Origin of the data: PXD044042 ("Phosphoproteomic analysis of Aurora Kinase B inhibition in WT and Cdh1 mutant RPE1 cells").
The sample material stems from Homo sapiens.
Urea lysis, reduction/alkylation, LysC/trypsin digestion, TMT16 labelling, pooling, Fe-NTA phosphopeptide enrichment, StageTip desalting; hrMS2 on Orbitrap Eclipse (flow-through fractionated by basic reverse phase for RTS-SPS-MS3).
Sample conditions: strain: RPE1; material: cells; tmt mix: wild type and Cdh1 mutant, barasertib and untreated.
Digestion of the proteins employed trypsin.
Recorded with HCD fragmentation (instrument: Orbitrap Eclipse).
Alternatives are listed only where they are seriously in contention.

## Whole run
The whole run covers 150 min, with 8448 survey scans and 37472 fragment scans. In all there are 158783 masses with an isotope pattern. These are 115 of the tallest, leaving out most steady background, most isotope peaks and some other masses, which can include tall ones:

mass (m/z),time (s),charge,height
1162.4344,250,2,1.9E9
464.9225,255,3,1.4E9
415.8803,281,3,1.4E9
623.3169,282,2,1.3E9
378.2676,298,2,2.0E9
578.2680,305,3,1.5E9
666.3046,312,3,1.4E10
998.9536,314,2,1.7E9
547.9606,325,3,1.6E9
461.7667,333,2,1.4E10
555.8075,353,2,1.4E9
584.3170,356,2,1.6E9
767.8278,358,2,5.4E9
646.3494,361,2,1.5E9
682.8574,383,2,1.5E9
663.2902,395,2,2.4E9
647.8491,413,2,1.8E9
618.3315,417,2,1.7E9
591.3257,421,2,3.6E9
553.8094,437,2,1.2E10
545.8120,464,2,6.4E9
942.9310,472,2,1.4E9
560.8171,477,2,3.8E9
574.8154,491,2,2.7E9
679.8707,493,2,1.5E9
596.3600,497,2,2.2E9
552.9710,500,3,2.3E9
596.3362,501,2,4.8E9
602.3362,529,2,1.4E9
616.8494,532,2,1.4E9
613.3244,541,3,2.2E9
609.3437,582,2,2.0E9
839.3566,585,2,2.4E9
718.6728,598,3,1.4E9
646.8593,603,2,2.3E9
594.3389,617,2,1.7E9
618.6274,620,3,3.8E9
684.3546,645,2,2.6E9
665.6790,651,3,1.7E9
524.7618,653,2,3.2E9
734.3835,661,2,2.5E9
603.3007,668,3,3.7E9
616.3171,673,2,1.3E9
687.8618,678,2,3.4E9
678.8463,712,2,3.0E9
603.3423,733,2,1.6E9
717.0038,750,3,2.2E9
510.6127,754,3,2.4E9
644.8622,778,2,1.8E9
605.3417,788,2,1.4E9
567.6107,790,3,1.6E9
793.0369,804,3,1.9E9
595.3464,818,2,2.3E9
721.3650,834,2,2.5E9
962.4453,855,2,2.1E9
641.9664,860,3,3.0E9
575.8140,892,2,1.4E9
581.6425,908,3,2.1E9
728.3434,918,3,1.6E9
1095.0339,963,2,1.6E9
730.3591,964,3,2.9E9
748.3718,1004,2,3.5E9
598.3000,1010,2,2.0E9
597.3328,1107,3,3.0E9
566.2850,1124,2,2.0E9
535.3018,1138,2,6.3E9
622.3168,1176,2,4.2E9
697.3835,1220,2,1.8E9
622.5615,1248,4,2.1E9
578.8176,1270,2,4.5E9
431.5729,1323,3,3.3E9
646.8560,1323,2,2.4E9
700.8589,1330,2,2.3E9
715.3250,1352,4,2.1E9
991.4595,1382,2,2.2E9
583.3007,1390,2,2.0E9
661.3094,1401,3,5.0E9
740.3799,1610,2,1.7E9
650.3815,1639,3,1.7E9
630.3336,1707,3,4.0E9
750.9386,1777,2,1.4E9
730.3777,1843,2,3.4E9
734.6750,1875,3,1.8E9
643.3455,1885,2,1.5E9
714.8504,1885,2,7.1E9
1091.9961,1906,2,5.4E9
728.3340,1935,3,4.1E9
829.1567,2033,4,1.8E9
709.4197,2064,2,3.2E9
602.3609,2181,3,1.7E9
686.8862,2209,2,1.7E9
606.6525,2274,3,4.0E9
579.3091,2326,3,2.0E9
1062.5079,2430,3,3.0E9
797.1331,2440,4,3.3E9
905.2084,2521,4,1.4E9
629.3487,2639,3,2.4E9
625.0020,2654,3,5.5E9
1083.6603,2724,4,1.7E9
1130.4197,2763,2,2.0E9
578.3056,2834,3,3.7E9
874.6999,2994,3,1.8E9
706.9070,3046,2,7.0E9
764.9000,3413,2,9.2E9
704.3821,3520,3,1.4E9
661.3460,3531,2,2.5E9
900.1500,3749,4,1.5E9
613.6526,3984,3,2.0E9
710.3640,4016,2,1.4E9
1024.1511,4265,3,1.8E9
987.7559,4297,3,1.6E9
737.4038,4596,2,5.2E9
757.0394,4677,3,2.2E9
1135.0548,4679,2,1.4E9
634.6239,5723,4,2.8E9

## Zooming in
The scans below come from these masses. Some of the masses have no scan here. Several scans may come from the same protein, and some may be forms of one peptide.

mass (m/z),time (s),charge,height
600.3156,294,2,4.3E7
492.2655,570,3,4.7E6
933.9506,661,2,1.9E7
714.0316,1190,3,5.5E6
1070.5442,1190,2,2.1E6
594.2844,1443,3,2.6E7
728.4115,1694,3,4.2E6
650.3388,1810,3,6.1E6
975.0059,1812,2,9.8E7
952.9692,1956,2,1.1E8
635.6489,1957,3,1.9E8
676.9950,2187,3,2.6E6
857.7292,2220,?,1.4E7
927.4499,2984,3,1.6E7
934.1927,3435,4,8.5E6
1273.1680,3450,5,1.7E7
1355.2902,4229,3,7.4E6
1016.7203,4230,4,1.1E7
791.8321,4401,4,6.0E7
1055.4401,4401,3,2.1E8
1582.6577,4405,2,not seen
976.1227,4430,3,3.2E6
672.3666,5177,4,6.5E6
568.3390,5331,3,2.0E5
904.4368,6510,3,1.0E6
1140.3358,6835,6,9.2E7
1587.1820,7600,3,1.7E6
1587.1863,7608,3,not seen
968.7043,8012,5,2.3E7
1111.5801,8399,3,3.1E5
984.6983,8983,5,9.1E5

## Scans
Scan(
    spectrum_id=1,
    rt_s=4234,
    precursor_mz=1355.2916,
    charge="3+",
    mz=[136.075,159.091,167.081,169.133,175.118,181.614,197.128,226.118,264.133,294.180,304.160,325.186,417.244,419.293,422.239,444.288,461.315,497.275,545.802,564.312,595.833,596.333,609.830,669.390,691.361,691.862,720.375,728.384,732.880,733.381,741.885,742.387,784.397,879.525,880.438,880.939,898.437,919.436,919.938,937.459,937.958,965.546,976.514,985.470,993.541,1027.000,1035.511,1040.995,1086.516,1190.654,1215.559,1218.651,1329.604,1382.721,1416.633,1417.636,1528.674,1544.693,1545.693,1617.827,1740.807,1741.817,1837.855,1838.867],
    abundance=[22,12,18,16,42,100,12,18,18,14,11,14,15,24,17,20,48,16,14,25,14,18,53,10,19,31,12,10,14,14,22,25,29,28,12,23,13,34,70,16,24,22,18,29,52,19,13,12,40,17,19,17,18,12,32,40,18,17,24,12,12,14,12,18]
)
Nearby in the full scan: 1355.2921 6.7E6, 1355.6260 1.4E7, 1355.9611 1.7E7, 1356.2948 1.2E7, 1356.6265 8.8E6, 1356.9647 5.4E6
ID: (+304.21)-RPYTGNPQYTYNNWS(+79.97)PPVQSNETSNGYFLER
Match probability: 99%
Competing matches: none close
Protein: Ubiquitin carboxyl-terminal hydrolase 9X (USP9X, Q93008)
Peak labels: 175.118 = y1 +R | 304.160 = y2 +E | 417.244 = y3 +L | 564.312 = y4 +F | 784.397 = y6 +GY | 898.437 = y7 +N | 985.470 = y8 +S | 1086.516 = y9 +T | 1215.559 = y10 +E | 1329.604 = y11 +N | 1416.633 = y12 +S | 1544.693 = y13 +Q | 1740.807 = y15 +PV | 1837.855 = y16 +P | 919.436 = y16²⁺ | 461.315 = b1 +(+304.21)-R | 993.541 = b6 | 497.275 = b6²⁺ | 545.802 = b7²⁺ +P | 1218.651 = b8 +Q | 609.830 = b8²⁺ | 691.361 = b9²⁺ +Y | 741.885 = b10²⁺ +T | 880.438 = b12²⁺ +YN | 937.459 = b13²⁺ +N | 976.514 = b6-NH3 | 732.880 = b10-H2O²⁺ | 965.546 = a6 | 1190.654 = a8 | 169.133 = internal PV-CO | 197.128 = internal PV | 226.118 = internal PQ | 294.180 = internal PPV | 325.186 = internal PVQ | 422.239 = internal PPVQ | 136.075 = Y immonium | 159.091 = W immonium | 691.862 = b9²⁺ iso1 | 733.381 = b10-H2O²⁺ iso1 | 742.387 = b10²⁺ iso1 | 880.939 = b12²⁺ iso1 | 919.938 = y16²⁺ iso1 | 937.958 = b13²⁺ iso1 | 1417.636 = y12 iso1 | 1545.693 = y13 iso1 | 1741.817 = y15 iso1 | 1838.867 = y16 iso1

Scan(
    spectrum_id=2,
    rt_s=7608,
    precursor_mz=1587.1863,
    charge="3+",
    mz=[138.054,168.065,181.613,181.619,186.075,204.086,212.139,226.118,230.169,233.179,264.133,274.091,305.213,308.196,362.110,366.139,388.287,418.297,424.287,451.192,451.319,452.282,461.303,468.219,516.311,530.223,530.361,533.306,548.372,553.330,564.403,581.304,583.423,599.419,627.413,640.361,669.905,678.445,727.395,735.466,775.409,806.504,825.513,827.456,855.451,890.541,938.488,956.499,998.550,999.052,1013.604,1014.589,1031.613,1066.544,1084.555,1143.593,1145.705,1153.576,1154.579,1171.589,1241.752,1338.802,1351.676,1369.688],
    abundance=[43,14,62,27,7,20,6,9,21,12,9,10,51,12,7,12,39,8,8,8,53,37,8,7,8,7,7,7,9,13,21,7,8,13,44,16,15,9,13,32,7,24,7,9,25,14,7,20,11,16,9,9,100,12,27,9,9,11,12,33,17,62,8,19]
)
ID: (+304.21)-FTSSQTQSPTPPK(+304.21)PPS(+79.97)PSFELGLSSFPPLPGAAGNLK(+304.21)
Match probability: 50%
Competing matches: (+304.21)-FTSSQTQSPTPPK(+304.21)PPSPSFELGLS(+79.97)SFPPLPGAAGNLK(+304.21), probability 20%; (+304.21)-FTSSQTQSPTPPK(+304.21)PPSPS(+79.97)FELGLSSFPPLPGAAGNLK(+304.21), probability 15%; (+304.21)-FTSSQTQSPTPPK(+304.21)PPSPSFELGLSS(+79.97)FPPLPGAAGNLK(+304.21), probability 10%
Protein: La-related protein 4B (LARP4B, Q92615)
Peak labels (top candidate): 451.319 = y1 +K(+304.21) | 564.403 = y2 +L | 678.445 = y3 +N | 735.466 = y4 +G | 806.504 = y5 +A | 1031.613 = y8 +PGA | 516.311 = y8²⁺ | 1241.752 = y10 +PL | 1338.802 = y11 +P | 669.905 = y11²⁺ | 452.282 = b1 +(+304.21)-F | 553.330 = b2 +T | 640.361 = b3 +S | 727.395 = b4 +S | 855.451 = b5 +Q | 956.499 = b6 +T | 1084.555 = b7 +Q | 1171.589 = b8 +S | 1369.688 = b10 +PT | 998.550 = b13²⁺ +PPK(+304.21) | 1014.589 = y8-NH3 | 938.488 = b6-H2O | 1066.544 = b7-H2O | 1153.576 = b8-H2O | 1351.676 = b10-H2O | 424.287 = a1 | 827.456 = a5 | 1143.593 = a8 | 226.118 = internal PGA | 308.196 = internal PPL | 362.110 = internal PPS(+79.97) | 468.219 = internal PGAAGN | 530.361 = internal PK(+304.21) | 533.306 = internal PPLPGA | 627.413 = internal PPK(+304.21) | 825.513 = internal PTPPK(+304.21) | 305.213 = tag ion | 999.052 = b13²⁺ iso1 | 1154.579 = b8-H2O iso1

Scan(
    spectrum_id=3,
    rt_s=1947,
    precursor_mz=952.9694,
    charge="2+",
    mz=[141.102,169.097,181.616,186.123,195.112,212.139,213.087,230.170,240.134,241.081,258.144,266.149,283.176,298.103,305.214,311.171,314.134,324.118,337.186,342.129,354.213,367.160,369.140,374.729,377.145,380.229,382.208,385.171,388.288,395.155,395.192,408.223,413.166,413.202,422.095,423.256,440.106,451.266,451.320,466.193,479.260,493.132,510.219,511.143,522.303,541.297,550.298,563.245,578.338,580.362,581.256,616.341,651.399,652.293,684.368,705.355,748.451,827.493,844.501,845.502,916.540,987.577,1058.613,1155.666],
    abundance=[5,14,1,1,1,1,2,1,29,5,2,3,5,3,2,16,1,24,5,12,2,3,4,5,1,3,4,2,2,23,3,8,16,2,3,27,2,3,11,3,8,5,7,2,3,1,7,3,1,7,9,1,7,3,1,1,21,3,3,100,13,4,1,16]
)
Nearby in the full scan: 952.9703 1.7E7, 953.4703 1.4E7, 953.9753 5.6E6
ID: (+42.01)-S(+79.97)ETAPAAPAAAPPAEK(+304.21)
Match probability: 85%
Competing matches: (+42.01)-SET(+79.97)APAAPAAAPPAEK(+304.21), probability 15%
Protein: Histone H1.2 (H1-2, P16403)
Peak labels (top candidate): 451.320 = y1 +K(+304.21) | 580.362 = y2 +E | 651.399 = y3 +A | 748.451 = y4 +P | 845.502 = y5 +P | 916.540 = y6 +A | 987.577 = y7 +A | 1058.613 = y8 +A | 1155.666 = y9 +P | 578.338 = y9²⁺ | 440.106 = b3 +(+42.01)-S(+79.97)ET | 511.143 = b4 +A | 827.493 = y5-H2O | 241.081 = b2-H3PO4 | 342.129 = b3-H3PO4 | 422.095 = b3-H2O | 413.166 = b4-H3PO4 | 493.132 = b4-H2O | 510.219 = b5-H3PO4 | 581.256 = b6-H3PO4 | 652.293 = b7-H3PO4 | 141.102 = internal AP-CO | 169.097 = internal AP | 195.112 = internal PP | 240.134 = internal APA | 266.149 = internal APP | 311.171 = internal APAA | 337.186 = internal PAAP | 395.192 = internal PPAE | 408.223 = internal PAAPA | 479.260 = internal PAAPAA | 305.214 = tag ion

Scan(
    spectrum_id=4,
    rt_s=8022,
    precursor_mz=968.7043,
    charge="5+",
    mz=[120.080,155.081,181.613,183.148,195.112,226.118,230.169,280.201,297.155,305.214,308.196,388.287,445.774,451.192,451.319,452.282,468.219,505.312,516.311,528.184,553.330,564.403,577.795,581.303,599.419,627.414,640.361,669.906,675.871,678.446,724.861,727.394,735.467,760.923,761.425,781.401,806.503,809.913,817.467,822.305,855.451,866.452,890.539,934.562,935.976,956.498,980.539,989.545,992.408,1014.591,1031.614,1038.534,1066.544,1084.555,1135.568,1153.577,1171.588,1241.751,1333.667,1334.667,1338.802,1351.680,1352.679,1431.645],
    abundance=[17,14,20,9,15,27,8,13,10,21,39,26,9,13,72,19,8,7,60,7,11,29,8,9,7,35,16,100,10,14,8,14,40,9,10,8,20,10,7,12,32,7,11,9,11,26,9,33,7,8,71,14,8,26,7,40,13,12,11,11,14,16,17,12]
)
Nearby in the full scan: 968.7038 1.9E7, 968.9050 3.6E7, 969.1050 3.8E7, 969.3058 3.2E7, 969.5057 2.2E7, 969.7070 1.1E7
ID: (+304.21)-FTSSQTQSPT(+79.97)PPK(+304.21)PPS(+79.97)PSFELGLSSFPPLPGAAGNLK(+304.21)
Match probability: 50%
Competing matches: (+304.21)-FTSSQTQSPT(+79.97)PPK(+304.21)PPSPS(+79.97)FELGLSSFPPLPGAAGNLK(+304.21), probability 10%; (+304.21)-FTSSQTQSPT(+79.97)PPK(+304.21)PPSPSFELGLS(+79.97)SFPPLPGAAGNLK(+304.21), probability 10%; (+304.21)-FTSSQTQS(+79.97)PTPPK(+304.21)PPS(+79.97)PSFELGLSSFPPLPGAAGNLK(+304.21), probability 10%
Protein: La-related protein 4B (LARP4B, Q92615)
Peak labels (top candidate): 451.319 = y1 +K(+304.21) | 564.403 = y2 +L | 678.446 = y3 +N | 735.467 = y4 +G | 806.503 = y5 +A | 934.562 = y7 +GA | 1031.614 = y8 +P | 516.311 = y8²⁺ | 1241.751 = y10 +PL | 1338.802 = y11 +P | 669.906 = y11²⁺ | 452.282 = b1 +(+304.21)-F | 553.330 = b2 +T | 640.361 = b3 +S | 727.394 = b4 +S | 855.451 = b5 +Q | 956.498 = b6 +T | 1084.555 = b7 +Q | 1171.588 = b8 +S | 1038.534 = b13²⁺ | 1014.591 = y8-NH3 | 1066.544 = b7-H2O | 1153.577 = b8-H2O | 1351.680 = b10-H3PO4 | 1431.645 = b10-H2O | 989.545 = b13-H3PO4²⁺ | 155.081 = internal PG | 195.112 = internal PP | 226.118 = internal PGA | 297.155 = internal PGAA | 308.196 = internal PPL | 468.219 = internal PGAAGN | 627.414 = internal PPK(+304.21) | 120.080 = F immonium | 305.214 = tag ion | 1352.679 = b10-H3PO4 iso1

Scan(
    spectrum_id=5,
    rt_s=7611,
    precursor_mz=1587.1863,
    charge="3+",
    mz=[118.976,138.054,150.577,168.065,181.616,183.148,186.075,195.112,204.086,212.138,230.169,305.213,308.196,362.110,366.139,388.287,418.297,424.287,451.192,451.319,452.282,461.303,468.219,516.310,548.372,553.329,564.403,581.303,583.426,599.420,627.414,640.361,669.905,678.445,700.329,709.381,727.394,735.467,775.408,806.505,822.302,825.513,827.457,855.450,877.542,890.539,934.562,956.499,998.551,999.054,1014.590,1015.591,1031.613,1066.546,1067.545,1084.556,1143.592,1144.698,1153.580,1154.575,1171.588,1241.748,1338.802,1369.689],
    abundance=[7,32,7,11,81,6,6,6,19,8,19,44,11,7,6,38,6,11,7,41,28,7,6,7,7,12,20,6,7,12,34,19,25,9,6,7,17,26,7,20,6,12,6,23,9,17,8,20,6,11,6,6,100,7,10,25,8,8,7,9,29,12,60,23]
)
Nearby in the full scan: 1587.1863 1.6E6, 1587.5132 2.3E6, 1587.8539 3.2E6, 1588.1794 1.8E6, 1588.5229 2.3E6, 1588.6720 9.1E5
ID: (+304.21)-FTSSQTQSPTPPK(+304.21)PPS(+79.97)PSFELGLSSFPPLPGAAGNLK(+304.21)
Match probability: 55%
Competing matches: (+304.21)-FTSSQTQSPTPPK(+304.21)PPSPSFELGLS(+79.97)SFPPLPGAAGNLK(+304.21), probability 20%; (+304.21)-FTSSQTQSPTPPK(+304.21)PPSPS(+79.97)FELGLSSFPPLPGAAGNLK(+304.21), probability 15%; (+304.21)-FTSSQTQSPTPPK(+304.21)PPSPSFELGLSS(+79.97)FPPLPGAAGNLK(+304.21), probability 10%
Protein: La-related protein 4B (LARP4B, Q92615)
Peak labels (top candidate): 451.319 = y1 +K(+304.21) | 564.403 = y2 +L | 678.445 = y3 +N | 735.467 = y4 +G | 806.505 = y5 +A | 877.542 = y6 +A | 934.562 = y7 +G | 1031.613 = y8 +P | 516.310 = y8²⁺ | 1144.698 = y9 +L | 1241.748 = y10 +P | 1338.802 = y11 +P | 669.905 = y11²⁺ | 452.282 = b1 +(+304.21)-F | 553.329 = b2 +T | 640.361 = b3 +S | 727.394 = b4 +S | 855.450 = b5 +Q | 956.499 = b6 +T | 1084.556 = b7 +Q | 1171.588 = b8 +S | 1369.689 = b10 +PT | 998.551 = b13²⁺ +PPK(+304.21) | 1014.590 = y8-NH3 | 709.381 = b4-H2O | 1066.546 = b7-H2O | 1153.580 = b8-H2O | 424.287 = a1 | 827.457 = a5 | 1143.592 = a8 | 195.112 = internal PP | 308.196 = internal PPL | 362.110 = internal PPS(+79.97) | 468.219 = internal PGAAGN | 627.414 = internal PPK(+304.21) | 825.513 = internal PTPPK(+304.21) | 305.213 = tag ion | 999.054 = b13²⁺ iso1 | 1015.591 = y8-NH3 iso1 | 1067.545 = b7-H2O iso1 | 1154.575 = b8-H2O iso1

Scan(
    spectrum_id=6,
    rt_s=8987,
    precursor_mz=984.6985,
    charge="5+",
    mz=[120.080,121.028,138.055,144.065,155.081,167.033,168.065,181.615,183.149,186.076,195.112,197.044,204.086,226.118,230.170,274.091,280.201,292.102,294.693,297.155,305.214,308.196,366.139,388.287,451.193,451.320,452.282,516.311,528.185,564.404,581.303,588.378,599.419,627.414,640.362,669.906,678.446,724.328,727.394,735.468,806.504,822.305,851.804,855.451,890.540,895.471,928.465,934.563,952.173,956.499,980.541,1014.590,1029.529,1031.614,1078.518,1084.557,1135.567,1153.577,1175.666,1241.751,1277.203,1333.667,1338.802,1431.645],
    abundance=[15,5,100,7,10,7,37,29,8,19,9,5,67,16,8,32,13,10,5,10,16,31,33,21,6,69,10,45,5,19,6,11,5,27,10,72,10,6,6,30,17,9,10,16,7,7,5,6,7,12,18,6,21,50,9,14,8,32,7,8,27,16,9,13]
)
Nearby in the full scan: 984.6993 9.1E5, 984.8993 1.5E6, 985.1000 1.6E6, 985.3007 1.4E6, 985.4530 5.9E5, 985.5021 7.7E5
ID: (+304.21)-FTSSQTQS(+79.97)PT(+79.97)PPK(+304.21)PPS(+79.97)PSFELGLSSFPPLPGAAGNLK(+304.21)
Match probability: 60%
Competing matches: (+304.21)-FTSSQTQS(+79.97)PT(+79.97)PPK(+304.21)PPSPS(+79.97)FELGLSSFPPLPGAAGNLK(+304.21), probability 15%; (+304.21)-FTSSQTQS(+79.97)PT(+79.97)PPK(+304.21)PPSPSFELGLS(+79.97)SFPPLPGAAGNLK(+304.21), probability 15%; (+304.21)-FTSSQTQS(+79.97)PT(+79.97)PPK(+304.21)PPSPSFELGLSS(+79.97)FPPLPGAAGNLK(+304.21), probability 10%
Protein: La-related protein 4B (LARP4B, Q92615)
Peak labels (top candidate): 451.320 = y1 +K(+304.21) | 564.404 = y2 +L | 678.446 = y3 +N | 735.468 = y4 +G | 806.504 = y5 +A | 934.563 = y7 +GA | 1031.614 = y8 +P | 516.311 = y8²⁺ | 1241.751 = y10 +PL | 1338.802 = y11 +P | 669.906 = y11²⁺ | 452.282 = b1 +(+304.21)-F | 640.362 = b3 +TS | 727.394 = b4 +S | 855.451 = b5 +Q | 956.499 = b6 +T | 1084.557 = b7 +Q | 1078.518 = b13²⁺ | 1014.590 = y8-NH3 | 1153.577 = b8-H3PO4 | 1431.645 = b10-H3PO4 | 1029.529 = b13-H3PO4²⁺ | 155.081 = internal PG | 195.112 = internal PP | 226.118 = internal PGA | 297.155 = internal PGAA | 308.196 = internal PPL | 627.414 = internal PPK(+304.21) | 120.080 = F immonium | 305.214 = tag ion

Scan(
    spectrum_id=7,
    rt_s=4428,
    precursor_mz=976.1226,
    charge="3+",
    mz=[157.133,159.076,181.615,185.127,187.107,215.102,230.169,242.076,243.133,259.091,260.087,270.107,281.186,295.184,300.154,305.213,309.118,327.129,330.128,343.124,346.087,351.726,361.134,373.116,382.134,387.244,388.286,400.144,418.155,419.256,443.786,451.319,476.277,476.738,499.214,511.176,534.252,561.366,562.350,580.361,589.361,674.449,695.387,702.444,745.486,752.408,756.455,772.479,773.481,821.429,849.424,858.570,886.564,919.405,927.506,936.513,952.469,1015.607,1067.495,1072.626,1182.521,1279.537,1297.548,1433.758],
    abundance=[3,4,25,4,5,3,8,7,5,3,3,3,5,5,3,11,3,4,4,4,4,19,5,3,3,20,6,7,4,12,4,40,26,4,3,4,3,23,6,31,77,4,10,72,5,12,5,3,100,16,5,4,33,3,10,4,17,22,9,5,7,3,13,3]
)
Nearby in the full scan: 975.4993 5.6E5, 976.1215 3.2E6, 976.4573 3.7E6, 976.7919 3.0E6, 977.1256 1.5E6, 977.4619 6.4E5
ID: (+304.21)-NGILAIEGTGSDVDDDMS(+79.97)GDEK(+304.21)
Match probability: 99%
Competing matches: none close
Protein: Ubiquitin carboxyl-terminal hydrolase 9X (USP9X, Q93008)
Peak labels: 451.319 = y1 +K(+304.21) | 580.361 = y2 +E | 695.387 = y3 +D | 752.408 = y4 +G | 919.405 = y5 +S(+79.97) | 419.256 = b1 +(+304.21)-N | 476.277 = b2 +G | 589.361 = b3 +I | 702.444 = b4 +L | 773.481 = b5 +A | 886.564 = b6 +I | 1015.607 = b7 +E | 1072.626 = b8 +G | 562.350 = y2-H2O | 821.429 = y5-H3PO4 | 952.469 = y6-H3PO4 | 476.738 = y6-H3PO4²⁺ | 1067.495 = y7-H3PO4 | 534.252 = y7-H3PO4²⁺ | 1182.521 = y8-H3PO4 | 1297.548 = y9-H3PO4 | 756.455 = b5-NH3 | 561.366 = a3 | 674.449 = a4 | 745.486 = a5 | 858.570 = a6 | 157.133 = internal LA-CO | 159.076 = internal GT | 185.127 = internal LA | 187.107 = internal DV-CO | 215.102 = internal DV | 242.076 = internal GSD-H2O | 243.133 = internal IE | 260.087 = internal GSD | 300.154 = internal IEG | 330.128 = internal DVD | 346.087 = internal DDD | 361.134 = internal TGSD | 305.213 = tag ion

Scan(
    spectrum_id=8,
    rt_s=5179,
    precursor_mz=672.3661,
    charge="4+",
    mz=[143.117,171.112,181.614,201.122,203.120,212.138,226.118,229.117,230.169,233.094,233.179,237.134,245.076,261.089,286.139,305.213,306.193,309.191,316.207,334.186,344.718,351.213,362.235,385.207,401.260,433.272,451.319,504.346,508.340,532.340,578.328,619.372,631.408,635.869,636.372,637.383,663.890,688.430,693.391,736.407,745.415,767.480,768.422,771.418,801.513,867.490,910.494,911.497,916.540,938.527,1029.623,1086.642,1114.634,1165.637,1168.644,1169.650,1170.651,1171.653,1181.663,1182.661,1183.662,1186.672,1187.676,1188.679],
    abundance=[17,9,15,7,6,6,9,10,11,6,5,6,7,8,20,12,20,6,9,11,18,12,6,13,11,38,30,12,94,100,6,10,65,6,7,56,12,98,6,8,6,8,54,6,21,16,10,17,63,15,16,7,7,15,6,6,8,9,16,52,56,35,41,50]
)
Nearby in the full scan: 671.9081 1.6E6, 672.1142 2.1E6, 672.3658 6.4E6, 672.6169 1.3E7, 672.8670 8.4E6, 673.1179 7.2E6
ID: (+304.21)-GAVVGIDLGTTNSC(+57.02)VAVMEGK(+304.21)
Match probability: 99%
Competing matches: none close
Protein: Stress-70 protein, mitochondrial (HSPA9, P38646)
Peak labels: 451.319 = y1 +K(+304.21) | 508.340 = y2 +G | 637.383 = y3 +E | 768.422 = y4 +M | 867.490 = y5 +V | 938.527 = y6 +A | 362.235 = b1 +(+304.21)-G | 433.272 = b2 +A | 532.340 = b3 +V | 631.408 = b4 +V | 688.430 = b5 +G | 801.513 = b6 +I | 916.540 = b7 +D | 1029.623 = b8 +L | 1086.642 = b9 +G | 619.372 = y3-H2O | 504.346 = a3 | 143.117 = internal AV-CO | 171.112 = internal AV | 201.122 = internal ID-CO | 229.117 = internal ID | 233.094 = internal ME-CO | 261.089 = internal ME | 286.139 = internal GID | 385.207 = internal VGID | 305.213 = tag ion

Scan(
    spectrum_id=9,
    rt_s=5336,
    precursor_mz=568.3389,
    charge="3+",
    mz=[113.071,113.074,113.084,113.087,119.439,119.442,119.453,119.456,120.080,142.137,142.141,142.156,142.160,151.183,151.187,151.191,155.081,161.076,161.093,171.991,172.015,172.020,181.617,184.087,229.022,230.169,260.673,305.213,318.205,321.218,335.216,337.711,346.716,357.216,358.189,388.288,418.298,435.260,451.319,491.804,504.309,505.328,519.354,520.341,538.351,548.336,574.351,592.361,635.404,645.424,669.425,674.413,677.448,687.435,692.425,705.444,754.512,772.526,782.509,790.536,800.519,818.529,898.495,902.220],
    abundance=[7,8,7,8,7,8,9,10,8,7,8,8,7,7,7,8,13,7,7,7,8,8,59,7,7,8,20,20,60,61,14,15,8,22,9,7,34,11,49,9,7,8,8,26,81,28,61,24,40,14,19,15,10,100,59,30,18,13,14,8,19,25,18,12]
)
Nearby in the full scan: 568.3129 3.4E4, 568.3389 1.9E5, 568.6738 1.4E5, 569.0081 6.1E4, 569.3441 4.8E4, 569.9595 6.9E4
ID: (+304.21)-LSS(+79.97)LIIGPSK(+304.21)
Match probability: 98%
Competing matches: none close
Protein: La-related protein 4B (LARP4B, Q92615)
Peak labels: 451.319 = y1 +K(+304.21) | 538.351 = y2 +S | 635.404 = y3 +P | 318.205 = y3²⁺ | 692.425 = y4 +G | 346.716 = y4²⁺ | 418.298 = b1 +(+304.21)-L | 505.328 = b2 +S | 898.495 = b5 +S(+79.97)LI | 520.341 = y2-H2O | 260.673 = y2-H2O²⁺ | 674.413 = y4-H2O | 337.711 = y4-H2O²⁺ | 574.351 = b3-H3PO4 | 687.435 = b4-H3PO4 | 800.519 = b5-H3PO4 | 155.081 = internal GP | 305.213 = tag ion

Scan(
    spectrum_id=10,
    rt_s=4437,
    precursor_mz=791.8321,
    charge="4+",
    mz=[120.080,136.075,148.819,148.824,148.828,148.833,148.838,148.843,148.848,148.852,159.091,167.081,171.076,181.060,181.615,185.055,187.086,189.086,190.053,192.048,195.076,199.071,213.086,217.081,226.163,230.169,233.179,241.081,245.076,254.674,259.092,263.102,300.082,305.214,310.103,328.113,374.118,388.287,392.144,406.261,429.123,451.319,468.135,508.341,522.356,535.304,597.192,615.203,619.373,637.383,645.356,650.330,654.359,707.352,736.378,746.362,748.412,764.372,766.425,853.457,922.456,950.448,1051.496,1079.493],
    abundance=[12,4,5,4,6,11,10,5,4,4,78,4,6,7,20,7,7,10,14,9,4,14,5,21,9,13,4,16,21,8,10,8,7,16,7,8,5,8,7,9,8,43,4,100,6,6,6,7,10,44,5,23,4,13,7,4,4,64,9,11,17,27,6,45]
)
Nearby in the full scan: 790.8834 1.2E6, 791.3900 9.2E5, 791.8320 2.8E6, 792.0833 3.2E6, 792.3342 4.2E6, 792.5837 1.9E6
ID: (+304.21)-TEDGGWEWS(+79.97)DDEFDEESEEGK(+304.21)
Match probability: 95%
Competing matches: none close
Protein: Serine/threonine-protein kinase OSR1 (OXSR1, O95747)
Peak labels: 451.319 = y1 +K(+304.21) | 226.163 = y1²⁺ | 508.341 = y2 +G | 254.674 = y2²⁺ | 637.383 = y3 +E | 766.425 = y4 +E | 853.457 = y5 +S | 406.261 = b1 +(+304.21)-T | 535.304 = b2 +E | 650.330 = b3 +D | 707.352 = b4 +G | 764.372 = b5 +G | 950.448 = b6 +W | 1079.493 = b7 +E | 619.373 = y3-H2O | 748.412 = y4-H2O | 746.362 = b5-H2O | 736.378 = a5 | 922.456 = a6 | 1051.496 = a7 | 189.086 = internal ES-CO | 199.071 = internal ES-H2O | 217.081 = internal ES | 241.081 = internal EE-H2O | 245.076 = internal ED | 259.092 = internal EE | 263.102 = internal FD | 374.118 = internal DEE | 392.144 = internal DEF | 120.080 = F immonium | 159.091 = W immonium | 305.214 = tag ion

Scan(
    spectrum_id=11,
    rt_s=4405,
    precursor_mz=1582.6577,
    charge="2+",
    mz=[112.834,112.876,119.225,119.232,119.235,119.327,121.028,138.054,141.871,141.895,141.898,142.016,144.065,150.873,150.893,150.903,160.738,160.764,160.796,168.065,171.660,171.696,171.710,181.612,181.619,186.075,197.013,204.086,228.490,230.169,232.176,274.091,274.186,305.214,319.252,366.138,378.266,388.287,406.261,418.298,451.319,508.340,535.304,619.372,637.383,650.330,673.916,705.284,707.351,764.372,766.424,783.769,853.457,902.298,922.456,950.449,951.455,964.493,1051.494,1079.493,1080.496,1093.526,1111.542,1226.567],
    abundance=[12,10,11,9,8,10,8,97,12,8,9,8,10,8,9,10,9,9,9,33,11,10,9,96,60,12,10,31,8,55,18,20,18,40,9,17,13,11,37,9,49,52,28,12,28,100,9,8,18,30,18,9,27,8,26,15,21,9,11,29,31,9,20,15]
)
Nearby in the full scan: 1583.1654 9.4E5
Same neutral mass as scan 10, in a different charge state. Recurring here: scan 10's b5, b6, b7, y1, y2, y3, y4 and y5.
ID: (+304.21)-TEDGGWEWS(+79.97)DDEFDEESEEGK(+304.21)
Match probability: 99%
Competing matches: none close
Protein: Serine/threonine-protein kinase OSR1 (OXSR1, O95747)
Peak labels: 451.319 = y1 +K(+304.21) | 508.340 = y2 +G | 637.383 = y3 +E | 766.424 = y4 +E | 853.457 = y5 +S | 1111.542 = y7 +EE | 1226.567 = y8 +D | 406.261 = b1 +(+304.21)-T | 535.304 = b2 +E | 650.330 = b3 +D | 707.351 = b4 +G | 764.372 = b5 +G | 950.449 = b6 +W | 1079.493 = b7 +E | 619.372 = y3-H2O | 964.493 = y6-H2O | 1093.526 = y7-H2O | 378.266 = a1 | 922.456 = a6 | 1051.494 = a7 | 305.214 = tag ion | 1080.496 = b7 iso1

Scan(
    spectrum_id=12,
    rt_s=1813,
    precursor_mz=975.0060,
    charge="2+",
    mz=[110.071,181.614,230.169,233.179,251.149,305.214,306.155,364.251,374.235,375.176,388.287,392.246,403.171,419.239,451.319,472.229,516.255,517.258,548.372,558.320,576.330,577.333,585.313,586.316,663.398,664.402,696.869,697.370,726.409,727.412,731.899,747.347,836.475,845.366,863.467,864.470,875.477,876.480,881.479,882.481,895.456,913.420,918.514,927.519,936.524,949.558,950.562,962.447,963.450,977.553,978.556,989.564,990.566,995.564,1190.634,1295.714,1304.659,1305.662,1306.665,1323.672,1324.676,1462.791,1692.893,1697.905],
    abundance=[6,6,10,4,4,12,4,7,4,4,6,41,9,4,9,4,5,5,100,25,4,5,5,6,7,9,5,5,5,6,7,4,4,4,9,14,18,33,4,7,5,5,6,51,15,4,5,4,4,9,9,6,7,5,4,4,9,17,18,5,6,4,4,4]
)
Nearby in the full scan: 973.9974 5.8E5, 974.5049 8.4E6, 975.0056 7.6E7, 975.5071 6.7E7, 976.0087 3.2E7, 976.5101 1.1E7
ID: (+304.21)-SPS(+79.97)PAHLPDDPK(+304.21)
Match probability: 95%
Competing matches: none close
Protein: La-related protein 4B (LARP4B, Q92615)
Peak labels: 451.319 = y1 +K(+304.21) | 548.372 = y2 +P | 663.398 = y3 +D | 875.477 = y5 +PD | 392.246 = b1 +(+304.21)-S | 558.320 = b3-H3PO4 | 726.409 = b5-H3PO4 | 863.467 = b6-H3PO4 | 364.251 = a1 | 306.155 = internal PAH | 419.239 = internal PAHL | 110.071 = H immonium | 305.214 = tag ion

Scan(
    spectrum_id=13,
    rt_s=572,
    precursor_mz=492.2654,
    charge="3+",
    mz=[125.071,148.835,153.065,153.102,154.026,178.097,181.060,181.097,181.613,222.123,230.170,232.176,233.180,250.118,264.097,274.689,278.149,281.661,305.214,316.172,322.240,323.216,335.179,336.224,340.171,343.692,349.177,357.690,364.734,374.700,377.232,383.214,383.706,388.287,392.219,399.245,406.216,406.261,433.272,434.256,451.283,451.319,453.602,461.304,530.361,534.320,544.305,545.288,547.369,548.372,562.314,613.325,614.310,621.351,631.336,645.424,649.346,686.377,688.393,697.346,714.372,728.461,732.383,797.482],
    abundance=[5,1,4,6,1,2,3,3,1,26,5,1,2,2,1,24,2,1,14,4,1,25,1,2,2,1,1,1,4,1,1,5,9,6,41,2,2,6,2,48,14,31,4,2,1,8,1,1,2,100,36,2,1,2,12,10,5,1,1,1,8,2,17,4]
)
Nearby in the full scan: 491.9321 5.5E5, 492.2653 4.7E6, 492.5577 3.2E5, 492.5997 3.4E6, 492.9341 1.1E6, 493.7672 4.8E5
ID: (+304.21)-EQST(+79.97)PPK(+304.21)
Match probability: 98%
Competing matches: none close
Protein: La-related protein 4B (LARP4B, Q92615)
Peak labels: 451.319 = y1 +K(+304.21) | 548.372 = y2 +P | 274.689 = y2²⁺ | 645.424 = y3 +P | 323.216 = y3²⁺ | 434.256 = b1 +(+304.21)-E | 562.314 = b2 +Q | 649.346 = b3 +S | 530.361 = y2-H2O | 728.461 = y4-H3PO4 | 364.734 = y4-H3PO4²⁺ | 544.305 = b2-H2O | 545.288 = b2-NH3 | 631.336 = b3-H2O | 732.383 = b4-H3PO4 | 406.261 = a1 | 534.320 = a2 | 621.351 = a3 | 305.214 = tag ion

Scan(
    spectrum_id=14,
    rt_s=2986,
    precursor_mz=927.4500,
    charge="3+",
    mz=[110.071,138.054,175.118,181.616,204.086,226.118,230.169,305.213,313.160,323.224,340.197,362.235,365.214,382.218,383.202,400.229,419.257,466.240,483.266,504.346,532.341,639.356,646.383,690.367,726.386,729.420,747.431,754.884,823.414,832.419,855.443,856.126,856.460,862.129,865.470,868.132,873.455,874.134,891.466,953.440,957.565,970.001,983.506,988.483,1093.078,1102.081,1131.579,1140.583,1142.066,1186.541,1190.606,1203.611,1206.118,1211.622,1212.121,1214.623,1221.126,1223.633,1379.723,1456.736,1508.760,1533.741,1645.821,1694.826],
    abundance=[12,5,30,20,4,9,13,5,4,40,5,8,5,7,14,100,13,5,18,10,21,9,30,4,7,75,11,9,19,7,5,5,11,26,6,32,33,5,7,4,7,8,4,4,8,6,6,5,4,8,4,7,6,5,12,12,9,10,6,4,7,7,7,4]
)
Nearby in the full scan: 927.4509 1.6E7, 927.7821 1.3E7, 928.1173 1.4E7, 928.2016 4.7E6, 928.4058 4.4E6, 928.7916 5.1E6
ID: (+304.21)-NIFFS(+79.97)PLS(+79.97)LS(+79.97)AALGM(+15.99)VRLGAR
Match probability: 50%
Competing matches: none close
Protein: Serpin B12 (SERPINB12, Q96P63), if the peptide is right
Peak labels: 175.118 = y1 +R | 419.257 = b1 +(+304.21)-N | 532.341 = b2 +I | 1203.611 = b7 | 1190.606 = b18-H3PO4²⁺ | 504.346 = a2 | 305.213 = tag ion

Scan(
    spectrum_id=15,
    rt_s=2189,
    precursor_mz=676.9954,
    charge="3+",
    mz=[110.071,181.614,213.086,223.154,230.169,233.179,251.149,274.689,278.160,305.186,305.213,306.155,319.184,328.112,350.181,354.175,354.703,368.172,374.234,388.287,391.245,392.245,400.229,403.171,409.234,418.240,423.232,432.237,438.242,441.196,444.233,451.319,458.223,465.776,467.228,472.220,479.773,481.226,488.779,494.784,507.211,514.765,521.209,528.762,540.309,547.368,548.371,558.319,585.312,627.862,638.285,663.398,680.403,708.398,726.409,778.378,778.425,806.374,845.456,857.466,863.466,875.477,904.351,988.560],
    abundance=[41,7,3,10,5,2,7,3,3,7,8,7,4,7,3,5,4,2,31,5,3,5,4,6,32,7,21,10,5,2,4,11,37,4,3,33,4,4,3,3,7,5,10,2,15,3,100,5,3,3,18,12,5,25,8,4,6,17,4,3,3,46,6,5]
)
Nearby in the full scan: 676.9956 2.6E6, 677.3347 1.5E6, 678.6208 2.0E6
Compared with scan 12, the neutral mass is about 79.97 Da heavier. Recurring here: scan 12's y1, y2, y3 and y5.
ID: (+304.21)-S(+79.97)PS(+79.97)PAHLPDDPK(+304.21)
Match probability: 99%
Competing matches: none close
Protein: La-related protein 4B (LARP4B, Q92615)
Peak labels: 451.319 = y1 +K(+304.21) | 548.371 = y2 +P | 274.689 = y2²⁺ | 663.398 = y3 +D | 778.425 = y4 +D | 875.477 = y5 +P | 438.242 = y5²⁺ | 988.560 = y6 +L | 494.784 = y6²⁺ | 904.351 = b5 | 521.209 = b6²⁺ +H | 857.466 = y5-H2O | 638.285 = b3-H3PO4 | 806.374 = b5-H3PO4 | 528.762 = b7-H3PO4²⁺ | 213.086 = internal PD | 223.154 = internal HL-CO | 251.149 = internal HL | 306.155 = internal PAH | 328.112 = internal PDD | 441.196 = internal LPDD | 110.071 = H immonium | 305.213 = tag ion

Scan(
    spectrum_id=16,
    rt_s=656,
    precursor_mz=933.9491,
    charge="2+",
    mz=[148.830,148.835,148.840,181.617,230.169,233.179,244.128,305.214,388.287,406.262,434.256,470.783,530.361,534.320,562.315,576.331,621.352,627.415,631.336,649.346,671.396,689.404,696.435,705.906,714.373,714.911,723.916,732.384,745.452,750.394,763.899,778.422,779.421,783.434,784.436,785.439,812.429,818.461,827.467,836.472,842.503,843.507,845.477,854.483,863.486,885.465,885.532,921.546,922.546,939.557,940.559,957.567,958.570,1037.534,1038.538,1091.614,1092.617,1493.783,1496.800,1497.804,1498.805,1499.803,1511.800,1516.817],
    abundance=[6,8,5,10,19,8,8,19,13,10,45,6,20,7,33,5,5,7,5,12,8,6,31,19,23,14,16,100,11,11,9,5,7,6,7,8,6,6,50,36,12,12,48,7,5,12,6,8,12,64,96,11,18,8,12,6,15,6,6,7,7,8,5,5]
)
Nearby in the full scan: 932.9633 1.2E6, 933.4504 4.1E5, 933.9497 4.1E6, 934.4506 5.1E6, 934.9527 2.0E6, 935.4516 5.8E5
Against scan 13, the neutral mass is about 392.11 Da heavier. Shared peaks include scan 13's b1, b2 and b3. Moved by the same mass: scan 13's y3 to 1037.534 (y6 here).
ID: (+304.21)-EQST(+79.97)PPK(+304.21)S(+79.97)PQ
Match probability: 95%
Competing matches: none close
Protein: La-related protein 4B (LARP4B, Q92615)
Peak labels: 244.128 = y2 +PQ | 1037.534 = y6 | 434.256 = b1 +(+304.21)-E | 562.315 = b2 +Q | 649.346 = b3 +S | 745.452 = y4-H3PO4 | 842.503 = y5-H3PO4 | 939.557 = y6-H3PO4 | 631.336 = b3-H2O | 732.384 = b4-H3PO4 | 406.262 = a1 | 534.320 = a2 | 621.352 = a3 | 627.415 = internal PPK(+304.21) | 305.214 = tag ion | 843.507 = y5-H3PO4 iso1

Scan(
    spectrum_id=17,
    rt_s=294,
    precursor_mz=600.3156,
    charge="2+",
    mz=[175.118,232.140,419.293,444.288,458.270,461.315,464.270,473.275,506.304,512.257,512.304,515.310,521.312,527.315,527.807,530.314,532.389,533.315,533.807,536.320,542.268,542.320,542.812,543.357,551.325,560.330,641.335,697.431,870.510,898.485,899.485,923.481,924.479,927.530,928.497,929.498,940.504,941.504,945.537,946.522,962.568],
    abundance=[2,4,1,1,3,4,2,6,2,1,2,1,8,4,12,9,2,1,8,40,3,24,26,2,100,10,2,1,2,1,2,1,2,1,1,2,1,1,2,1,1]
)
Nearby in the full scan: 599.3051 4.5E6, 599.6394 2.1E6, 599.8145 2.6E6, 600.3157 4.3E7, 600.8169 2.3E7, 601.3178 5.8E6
ID: (+304.21)-RVPGS(+79.97)SGR
Match probability: 50%
Competing matches: (+304.21)-RVPGSS(+79.97)GR, probability 45%
Protein: Serine/threonine-protein kinase OSR1 (OXSR1, O95747)
Peak labels (top candidate): 175.118 = y1 +R | 232.140 = y2 +G | 461.315 = b1 +(+304.21)-R | 542.268 = y6-H3PO4 | 641.335 = y7-H3PO4 | 543.357 = b2-NH3 | 697.431 = b4-NH3 | 870.510 = b6-H3PO4 | 927.530 = b7-H3PO4 | 464.270 = b7-H3PO4²⁺ | 532.389 = a2 | 551.325 = prec-H3PO4²⁺

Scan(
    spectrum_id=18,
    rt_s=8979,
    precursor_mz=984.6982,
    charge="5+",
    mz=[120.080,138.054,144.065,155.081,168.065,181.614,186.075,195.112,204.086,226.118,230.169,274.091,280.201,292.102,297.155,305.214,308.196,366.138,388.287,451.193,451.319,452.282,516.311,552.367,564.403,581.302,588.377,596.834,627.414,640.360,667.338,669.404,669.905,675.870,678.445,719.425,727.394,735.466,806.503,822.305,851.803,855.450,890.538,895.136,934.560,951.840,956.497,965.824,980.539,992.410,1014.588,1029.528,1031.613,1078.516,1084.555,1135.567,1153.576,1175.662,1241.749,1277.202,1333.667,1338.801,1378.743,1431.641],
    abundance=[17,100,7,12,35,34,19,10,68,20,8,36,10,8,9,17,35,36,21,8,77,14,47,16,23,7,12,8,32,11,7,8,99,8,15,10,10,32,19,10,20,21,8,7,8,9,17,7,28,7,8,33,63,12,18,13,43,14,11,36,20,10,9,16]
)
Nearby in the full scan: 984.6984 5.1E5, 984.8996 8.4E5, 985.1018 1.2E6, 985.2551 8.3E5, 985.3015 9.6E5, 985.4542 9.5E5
ID: (+304.21)-FTSSQTQS(+79.97)PT(+79.97)PPK(+304.21)PPS(+79.97)PSFELGLSSFPPLPGAAGNLK(+304.21)
Match probability: 60%
Competing matches: (+304.21)-FTSSQTQS(+79.97)PT(+79.97)PPK(+304.21)PPSPS(+79.97)FELGLSSFPPLPGAAGNLK(+304.21), probability 15%; (+304.21)-FTSSQTQS(+79.97)PT(+79.97)PPK(+304.21)PPSPSFELGLS(+79.97)SFPPLPGAAGNLK(+304.21), probability 15%; (+304.21)-FTSSQTQS(+79.97)PT(+79.97)PPK(+304.21)PPSPSFELGLSS(+79.97)FPPLPGAAGNLK(+304.21), probability 10%
Protein: La-related protein 4B (LARP4B, Q92615)
Peak labels (top candidate): 451.319 = y1 +K(+304.21) | 564.403 = y2 +L | 678.445 = y3 +N | 735.466 = y4 +G | 806.503 = y5 +A | 934.560 = y7 +GA | 1031.613 = y8 +P | 516.311 = y8²⁺ | 1241.749 = y10 +PL | 1338.801 = y11 +P | 669.905 = y11²⁺ | 452.282 = b1 +(+304.21)-F | 640.360 = b3 +TS | 727.394 = b4 +S | 855.450 = b5 +Q | 956.497 = b6 +T | 1084.555 = b7 +Q | 1078.516 = b13²⁺ | 1014.588 = y8-NH3 | 1153.576 = b8-H3PO4 | 1431.641 = b10-H3PO4 | 1029.528 = b13-H3PO4²⁺ | 155.081 = internal PG | 195.112 = internal PP | 226.118 = internal PGA | 297.155 = internal PGAA | 308.196 = internal PPL | 627.414 = internal PPK(+304.21) | 120.080 = F immonium | 305.214 = tag ion

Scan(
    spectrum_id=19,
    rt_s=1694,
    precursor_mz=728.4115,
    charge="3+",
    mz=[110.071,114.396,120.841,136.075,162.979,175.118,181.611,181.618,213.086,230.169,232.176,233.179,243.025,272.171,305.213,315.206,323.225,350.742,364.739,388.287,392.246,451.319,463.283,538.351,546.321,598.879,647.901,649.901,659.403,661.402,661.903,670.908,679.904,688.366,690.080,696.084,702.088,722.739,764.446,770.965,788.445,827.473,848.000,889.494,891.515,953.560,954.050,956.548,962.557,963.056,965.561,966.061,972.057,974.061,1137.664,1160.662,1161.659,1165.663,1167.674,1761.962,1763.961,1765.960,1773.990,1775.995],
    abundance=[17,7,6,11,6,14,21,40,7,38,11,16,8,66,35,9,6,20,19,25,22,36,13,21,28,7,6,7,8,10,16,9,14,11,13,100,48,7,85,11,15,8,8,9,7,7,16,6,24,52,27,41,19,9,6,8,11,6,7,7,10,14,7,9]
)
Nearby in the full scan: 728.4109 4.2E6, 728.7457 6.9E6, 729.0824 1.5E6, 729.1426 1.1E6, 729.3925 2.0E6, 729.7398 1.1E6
ID: (+304.21)-SAT(+79.97)LETK(+304.21)PESK(+304.21)
Match probability: 98%
Competing matches: none close
Protein: Interferon gamma receptor 1 (IFNGR1, P15260)
Peak labels: 451.319 = y1 +K(+304.21) | 538.351 = y2 +S | 764.446 = y4 +PE | 598.879 = y5²⁺ +K(+304.21) | 392.246 = b1 +(+304.21)-S | 463.283 = b2 +A | 546.321 = b3-H3PO4 | 659.403 = b4-H3PO4 | 788.445 = b5-H3PO4 | 889.494 = b6-H3PO4 | 661.402 = b7-H3PO4²⁺ | 722.739 = prec-NH3³⁺ | 305.213 = tag ion | 661.903 = b7-H3PO4²⁺ iso1

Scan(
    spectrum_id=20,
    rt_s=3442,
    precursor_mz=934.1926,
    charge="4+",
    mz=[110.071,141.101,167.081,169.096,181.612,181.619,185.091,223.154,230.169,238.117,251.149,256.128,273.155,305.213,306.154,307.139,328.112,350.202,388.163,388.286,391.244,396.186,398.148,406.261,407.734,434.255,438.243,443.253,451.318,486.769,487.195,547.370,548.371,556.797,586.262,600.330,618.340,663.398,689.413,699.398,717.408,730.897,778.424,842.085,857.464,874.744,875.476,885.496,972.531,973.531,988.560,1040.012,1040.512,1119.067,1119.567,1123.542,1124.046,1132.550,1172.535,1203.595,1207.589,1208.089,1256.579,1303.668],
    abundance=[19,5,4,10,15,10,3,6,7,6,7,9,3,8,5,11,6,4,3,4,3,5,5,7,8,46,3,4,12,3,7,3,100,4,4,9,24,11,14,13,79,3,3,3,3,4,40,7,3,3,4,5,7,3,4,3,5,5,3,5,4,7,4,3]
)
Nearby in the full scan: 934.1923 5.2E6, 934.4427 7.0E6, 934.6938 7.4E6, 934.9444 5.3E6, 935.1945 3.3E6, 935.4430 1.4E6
Compared with scan 15, this peptide measures about 1704.78 Da heavier. The peaks in common include that scan's y1, y2, y3, y4, y5, y5²⁺ and y6.
ID: (+304.21)-EPSVPASC(+57.02)AVSATYERS(+79.97)PS(+79.97)PAHLPDDPK(+304.21)
Match probability: 60%
Competing matches: (+304.21)-EPSVPASC(+57.02)AVS(+79.97)ATYERSPS(+79.97)PAHLPDDPK(+304.21), probability 5%; (+304.21)-EPSVPASC(+57.02)AVSAT(+79.97)YERSPS(+79.97)PAHLPDDPK(+304.21), probability 5%; (+304.21)-EPSVPASC(+57.02)AVS(+79.97)ATYERS(+79.97)PSPAHLPDDPK(+304.21), probability 5%
Protein: La-related protein 4B (LARP4B, Q92615), if the peptide is right
Peak labels (top candidate): 451.318 = y1 +K(+304.21) | 548.371 = y2 +P | 663.398 = y3 +D | 778.424 = y4 +D | 875.476 = y5 +P | 438.243 = y5²⁺ | 988.560 = y6 +L | 434.255 = b1 +(+304.21)-E | 618.340 = b3 +PS | 717.408 = b4 +V | 885.496 = b6 +PA | 972.531 = b7 +S | 1132.550 = b8 +C(+57.02) | 1203.595 = b9 +A | 857.464 = y5-H2O | 1124.046 = y17-H3PO4²⁺ | 600.330 = b3-H2O | 699.398 = b4-H2O | 1040.012 = b17-H3PO4²⁺ | 406.261 = a1 | 689.413 = a4 | 141.101 = internal PA-CO | 167.081 = internal PS-H2O | 169.096 = internal PA | 185.091 = internal PS | 223.154 = internal HL-CO | 238.117 = internal PAS-H2O | 251.149 = internal HL | 256.128 = internal PAS | 306.154 = internal PAH | 328.112 = internal PDD | 487.195 = internal PASC(+57.02)A | 586.262 = internal PASC(+57.02)AV | 110.071 = H immonium | 305.213 = tag ion | 973.531 = b7 iso1 | 1040.512 = b17-H3PO4²⁺ iso1

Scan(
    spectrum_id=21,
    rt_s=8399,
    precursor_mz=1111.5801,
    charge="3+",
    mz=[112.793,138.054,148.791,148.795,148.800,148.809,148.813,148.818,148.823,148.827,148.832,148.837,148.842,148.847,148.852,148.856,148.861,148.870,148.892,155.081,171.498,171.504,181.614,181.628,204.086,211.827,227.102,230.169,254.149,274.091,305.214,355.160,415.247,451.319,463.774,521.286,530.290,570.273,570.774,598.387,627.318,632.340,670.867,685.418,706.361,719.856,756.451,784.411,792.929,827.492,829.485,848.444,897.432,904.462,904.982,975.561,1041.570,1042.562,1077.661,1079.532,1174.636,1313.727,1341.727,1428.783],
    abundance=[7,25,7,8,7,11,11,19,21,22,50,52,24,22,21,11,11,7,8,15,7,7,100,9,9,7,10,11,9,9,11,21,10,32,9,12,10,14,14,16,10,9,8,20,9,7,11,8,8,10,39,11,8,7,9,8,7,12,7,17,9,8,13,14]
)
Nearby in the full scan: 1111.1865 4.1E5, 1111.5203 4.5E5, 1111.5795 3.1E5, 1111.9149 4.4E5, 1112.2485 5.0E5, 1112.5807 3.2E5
ID: (+304.21)-LDRAS(+79.97)PDLWPEQLPGVAEFAASFK(+304.21)
Match probability: 90%
Competing matches: none close
Protein: Protein lin-52 homolog (LIN52, Q52LA3)
Peak labels: 451.319 = y1 +K(+304.21) | 598.387 = y2 +F | 685.418 = y3 +S | 756.451 = y4 +A | 827.492 = y5 +A | 1174.636 = y8 +AEF | 570.273 = b7²⁺ | 719.856 = b9²⁺ +LW | 829.485 = b5-H3PO4 | 415.247 = b5-H3PO4²⁺ | 463.774 = b6-H3PO4²⁺ | 1041.570 = b7-H3PO4 | 521.286 = b7-H3PO4²⁺ | 670.867 = b9-H3PO4²⁺ | 254.149 = internal PGV | 355.160 = internal PEQ | 305.214 = tag ion | 570.774 = b7²⁺ iso1

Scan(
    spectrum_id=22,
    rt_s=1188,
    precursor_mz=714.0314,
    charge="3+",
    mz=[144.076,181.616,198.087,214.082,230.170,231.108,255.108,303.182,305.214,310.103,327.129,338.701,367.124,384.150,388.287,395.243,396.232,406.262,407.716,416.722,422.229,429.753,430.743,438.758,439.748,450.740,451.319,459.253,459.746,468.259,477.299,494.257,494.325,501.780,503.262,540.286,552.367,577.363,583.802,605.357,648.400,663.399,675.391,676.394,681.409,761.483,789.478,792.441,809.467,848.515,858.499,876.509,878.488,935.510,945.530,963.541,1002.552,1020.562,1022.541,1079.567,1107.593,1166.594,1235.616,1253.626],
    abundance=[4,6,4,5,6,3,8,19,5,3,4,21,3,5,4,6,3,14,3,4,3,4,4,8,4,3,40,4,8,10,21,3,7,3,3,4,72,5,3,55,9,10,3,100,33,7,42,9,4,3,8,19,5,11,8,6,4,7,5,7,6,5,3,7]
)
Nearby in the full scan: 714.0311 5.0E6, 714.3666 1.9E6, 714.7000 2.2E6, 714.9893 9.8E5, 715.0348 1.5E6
ID: (+304.21)-TAQALSSGSGS(+79.97)QETK(+304.21)
Match probability: 99%
Competing matches: none close
Protein: Serine/threonine-protein kinase OSR1 (OXSR1, O95747)
Peak labels: 451.319 = y1 +K(+304.21) | 552.367 = y2 +T | 681.409 = y3 +E | 809.467 = y4 +Q | 406.262 = b1 +(+304.21)-T | 477.299 = b2 +A | 605.357 = b3 +Q | 676.394 = b4 +A | 789.478 = b5 +L | 876.509 = b6 +S | 963.541 = b7 +S | 1020.562 = b8 +G | 1107.593 = b9 +S | 663.399 = y3-H2O | 792.441 = y4-NH3 | 396.232 = y4-H2O²⁺ | 878.488 = y5-H3PO4 | 439.748 = y5-H3PO4²⁺ | 935.510 = y6-H3PO4 | 468.259 = y6-H3PO4²⁺ | 1022.541 = y7-H3PO4 | 1079.567 = y8-H3PO4 | 540.286 = y8-H3PO4²⁺ | 1166.594 = y9-H3PO4 | 583.802 = y9-H3PO4²⁺ | 1253.626 = y10-H3PO4 | 858.499 = b6-H2O | 945.530 = b7-H2O | 1002.552 = b8-H2O | 577.363 = a3 | 648.400 = a4 | 761.483 = a5 | 848.515 = a6 | 305.214 = tag ion

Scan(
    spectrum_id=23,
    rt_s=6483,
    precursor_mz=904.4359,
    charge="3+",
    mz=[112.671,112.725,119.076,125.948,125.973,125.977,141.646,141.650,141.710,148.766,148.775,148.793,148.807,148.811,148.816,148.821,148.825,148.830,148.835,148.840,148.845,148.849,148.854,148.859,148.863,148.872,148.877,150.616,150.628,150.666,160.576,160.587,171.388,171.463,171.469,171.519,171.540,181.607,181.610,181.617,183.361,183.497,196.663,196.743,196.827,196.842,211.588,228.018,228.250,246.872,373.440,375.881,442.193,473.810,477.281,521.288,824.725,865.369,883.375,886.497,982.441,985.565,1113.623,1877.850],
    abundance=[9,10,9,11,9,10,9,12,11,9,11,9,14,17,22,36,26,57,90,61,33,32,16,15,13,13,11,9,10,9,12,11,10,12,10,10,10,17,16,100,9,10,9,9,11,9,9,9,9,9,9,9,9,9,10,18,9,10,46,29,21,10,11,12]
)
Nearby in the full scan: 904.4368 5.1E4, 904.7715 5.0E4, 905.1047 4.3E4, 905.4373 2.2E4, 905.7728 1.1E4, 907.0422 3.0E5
ID: (+304.21)-TDSC(+57.02)DVNDC(+57.02)VQQVVELLQER
Match probability: 90%
Competing matches: none close
Protein: Bifunctional 3'-phosphoadenosine 5'-phosphosulfate synthase 1 (PAPSS1, O43252)
Peak labels: 886.497 = y7 | 985.565 = y8 +V | 1113.623 = y9 +Q | 521.288 = b2 +(+304.21)-TD | 883.375 = b5 +SC(+57.02)D | 982.441 = b6 +V | 865.369 = b5-H2O

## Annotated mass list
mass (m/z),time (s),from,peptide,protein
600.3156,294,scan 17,(+304.21)-RVPGS(+79.97)SGR (site uncertain),OXSR1
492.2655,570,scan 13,(+304.21)-EQST(+79.97)PPK(+304.21),LARP4B
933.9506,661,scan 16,(+304.21)-EQST(+79.97)PPK(+304.21)S(+79.97)PQ,LARP4B
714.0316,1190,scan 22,(+304.21)-TAQALSSGSGS(+79.97)QETK(+304.21),OXSR1
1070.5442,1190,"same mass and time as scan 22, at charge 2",(+304.21)-TAQALSSGSGS(+79.97)QETK(+304.21),OXSR1
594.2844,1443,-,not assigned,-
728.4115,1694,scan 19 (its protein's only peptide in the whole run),(+304.21)-SAT(+79.97)LETK(+304.21)PESK(+304.21),IFNGR1 (rests on one peptide)
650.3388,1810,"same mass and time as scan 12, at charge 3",(+304.21)-SPS(+79.97)PAHLPDDPK(+304.21),LARP4B
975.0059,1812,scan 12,(+304.21)-SPS(+79.97)PAHLPDDPK(+304.21),LARP4B
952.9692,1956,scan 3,(+42.01)-S(+79.97)ETAPAAPAAAPPAEK(+304.21) (site uncertain),H1-2
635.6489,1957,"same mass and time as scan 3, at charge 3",(+42.01)-S(+79.97)ETAPAAPAAAPPAEK(+304.21) (site uncertain),H1-2
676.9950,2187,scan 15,(+304.21)-S(+79.97)PS(+79.97)PAHLPDDPK(+304.21),LARP4B
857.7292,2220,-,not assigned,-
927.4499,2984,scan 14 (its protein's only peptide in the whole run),(+304.21)-NIFFS(+79.97)PLS(+79.97)LS(+79.97)AALGM(+15.99)VRLGAR (only a guess),"SERPINB12, if the peptide is right (rests on one peptide)"
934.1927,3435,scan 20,(+304.21)-EPSVPASC(+57.02)AVSATYERS(+79.97)PS(+79.97)PAHLPDDPK(+304.21) (uncertain),"LARP4B, if the peptide is right"
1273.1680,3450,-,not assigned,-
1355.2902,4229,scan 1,(+304.21)-RPYTGNPQYTYNNWS(+79.97)PPVQSNETSNGYFLER,USP9X
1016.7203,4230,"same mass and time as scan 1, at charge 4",(+304.21)-RPYTGNPQYTYNNWS(+79.97)PPVQSNETSNGYFLER,USP9X
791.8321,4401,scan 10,(+304.21)-TEDGGWEWS(+79.97)DDEFDEESEEGK(+304.21),OXSR1
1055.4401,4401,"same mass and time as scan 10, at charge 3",(+304.21)-TEDGGWEWS(+79.97)DDEFDEESEEGK(+304.21),OXSR1
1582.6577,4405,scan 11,(+304.21)-TEDGGWEWS(+79.97)DDEFDEESEEGK(+304.21),OXSR1
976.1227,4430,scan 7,(+304.21)-NGILAIEGTGSDVDDDMS(+79.97)GDEK(+304.21),USP9X
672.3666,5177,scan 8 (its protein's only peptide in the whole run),(+304.21)-GAVVGIDLGTTNSC(+57.02)VAVMEGK(+304.21),HSPA9 (rests on one peptide)
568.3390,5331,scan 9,(+304.21)-LSS(+79.97)LIIGPSK(+304.21),LARP4B
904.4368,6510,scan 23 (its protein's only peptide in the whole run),(+304.21)-TDSC(+57.02)DVNDC(+57.02)VQQVVELLQER,PAPSS1 (rests on one peptide)
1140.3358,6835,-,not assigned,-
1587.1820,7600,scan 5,(+304.21)-FTSSQTQSPTPPK(+304.21)PPS(+79.97)PSFELGLSSFPPLPGAAGNLK(+304.21) (site uncertain),LARP4B
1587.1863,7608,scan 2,(+304.21)-FTSSQTQSPTPPK(+304.21)PPS(+79.97)PSFELGLSSFPPLPGAAGNLK(+304.21) (site uncertain),LARP4B
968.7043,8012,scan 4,(+304.21)-FTSSQTQSPT(+79.97)PPK(+304.21)PPS(+79.97)PSFELGLSSFPPLPGAAGNLK(+304.21) (site uncertain),LARP4B
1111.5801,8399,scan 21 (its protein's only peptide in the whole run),(+304.21)-LDRAS(+79.97)PDLWPEQLPGVAEFAASFK(+304.21),LIN52 (rests on one peptide)
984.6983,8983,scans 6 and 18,(+304.21)-FTSSQTQS(+79.97)PT(+79.97)PPK(+304.21)PPS(+79.97)PSFELGLSSFPPLPGAAGNLK(+304.21) (site uncertain),LARP4B

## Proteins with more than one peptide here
- Scans 1 and 7: 2 peptides of Ubiquitin carboxyl-terminal hydrolase 9X (USP9X, Q93008). These scans cover residues 1583-1604 and 2429-2459 of its 2554 residues.
- Scans 2, 4, 5, 6, 9, 12, 13, 15, 16 and 18: 5 peptides of La-related protein 4B (LARP4B, Q92615). These scans cover residues 509-545, 554-563, 599-610 and 729-738 of its 738 residues. Scan 20 may belong here too.
- Scans 10, 11, 17 and 22: 3 peptides of Serine/threonine-protein kinase OSR1 (OXSR1, O95747). These scans cover residues 320-327, 331-351 and 417-431 of its 527 residues.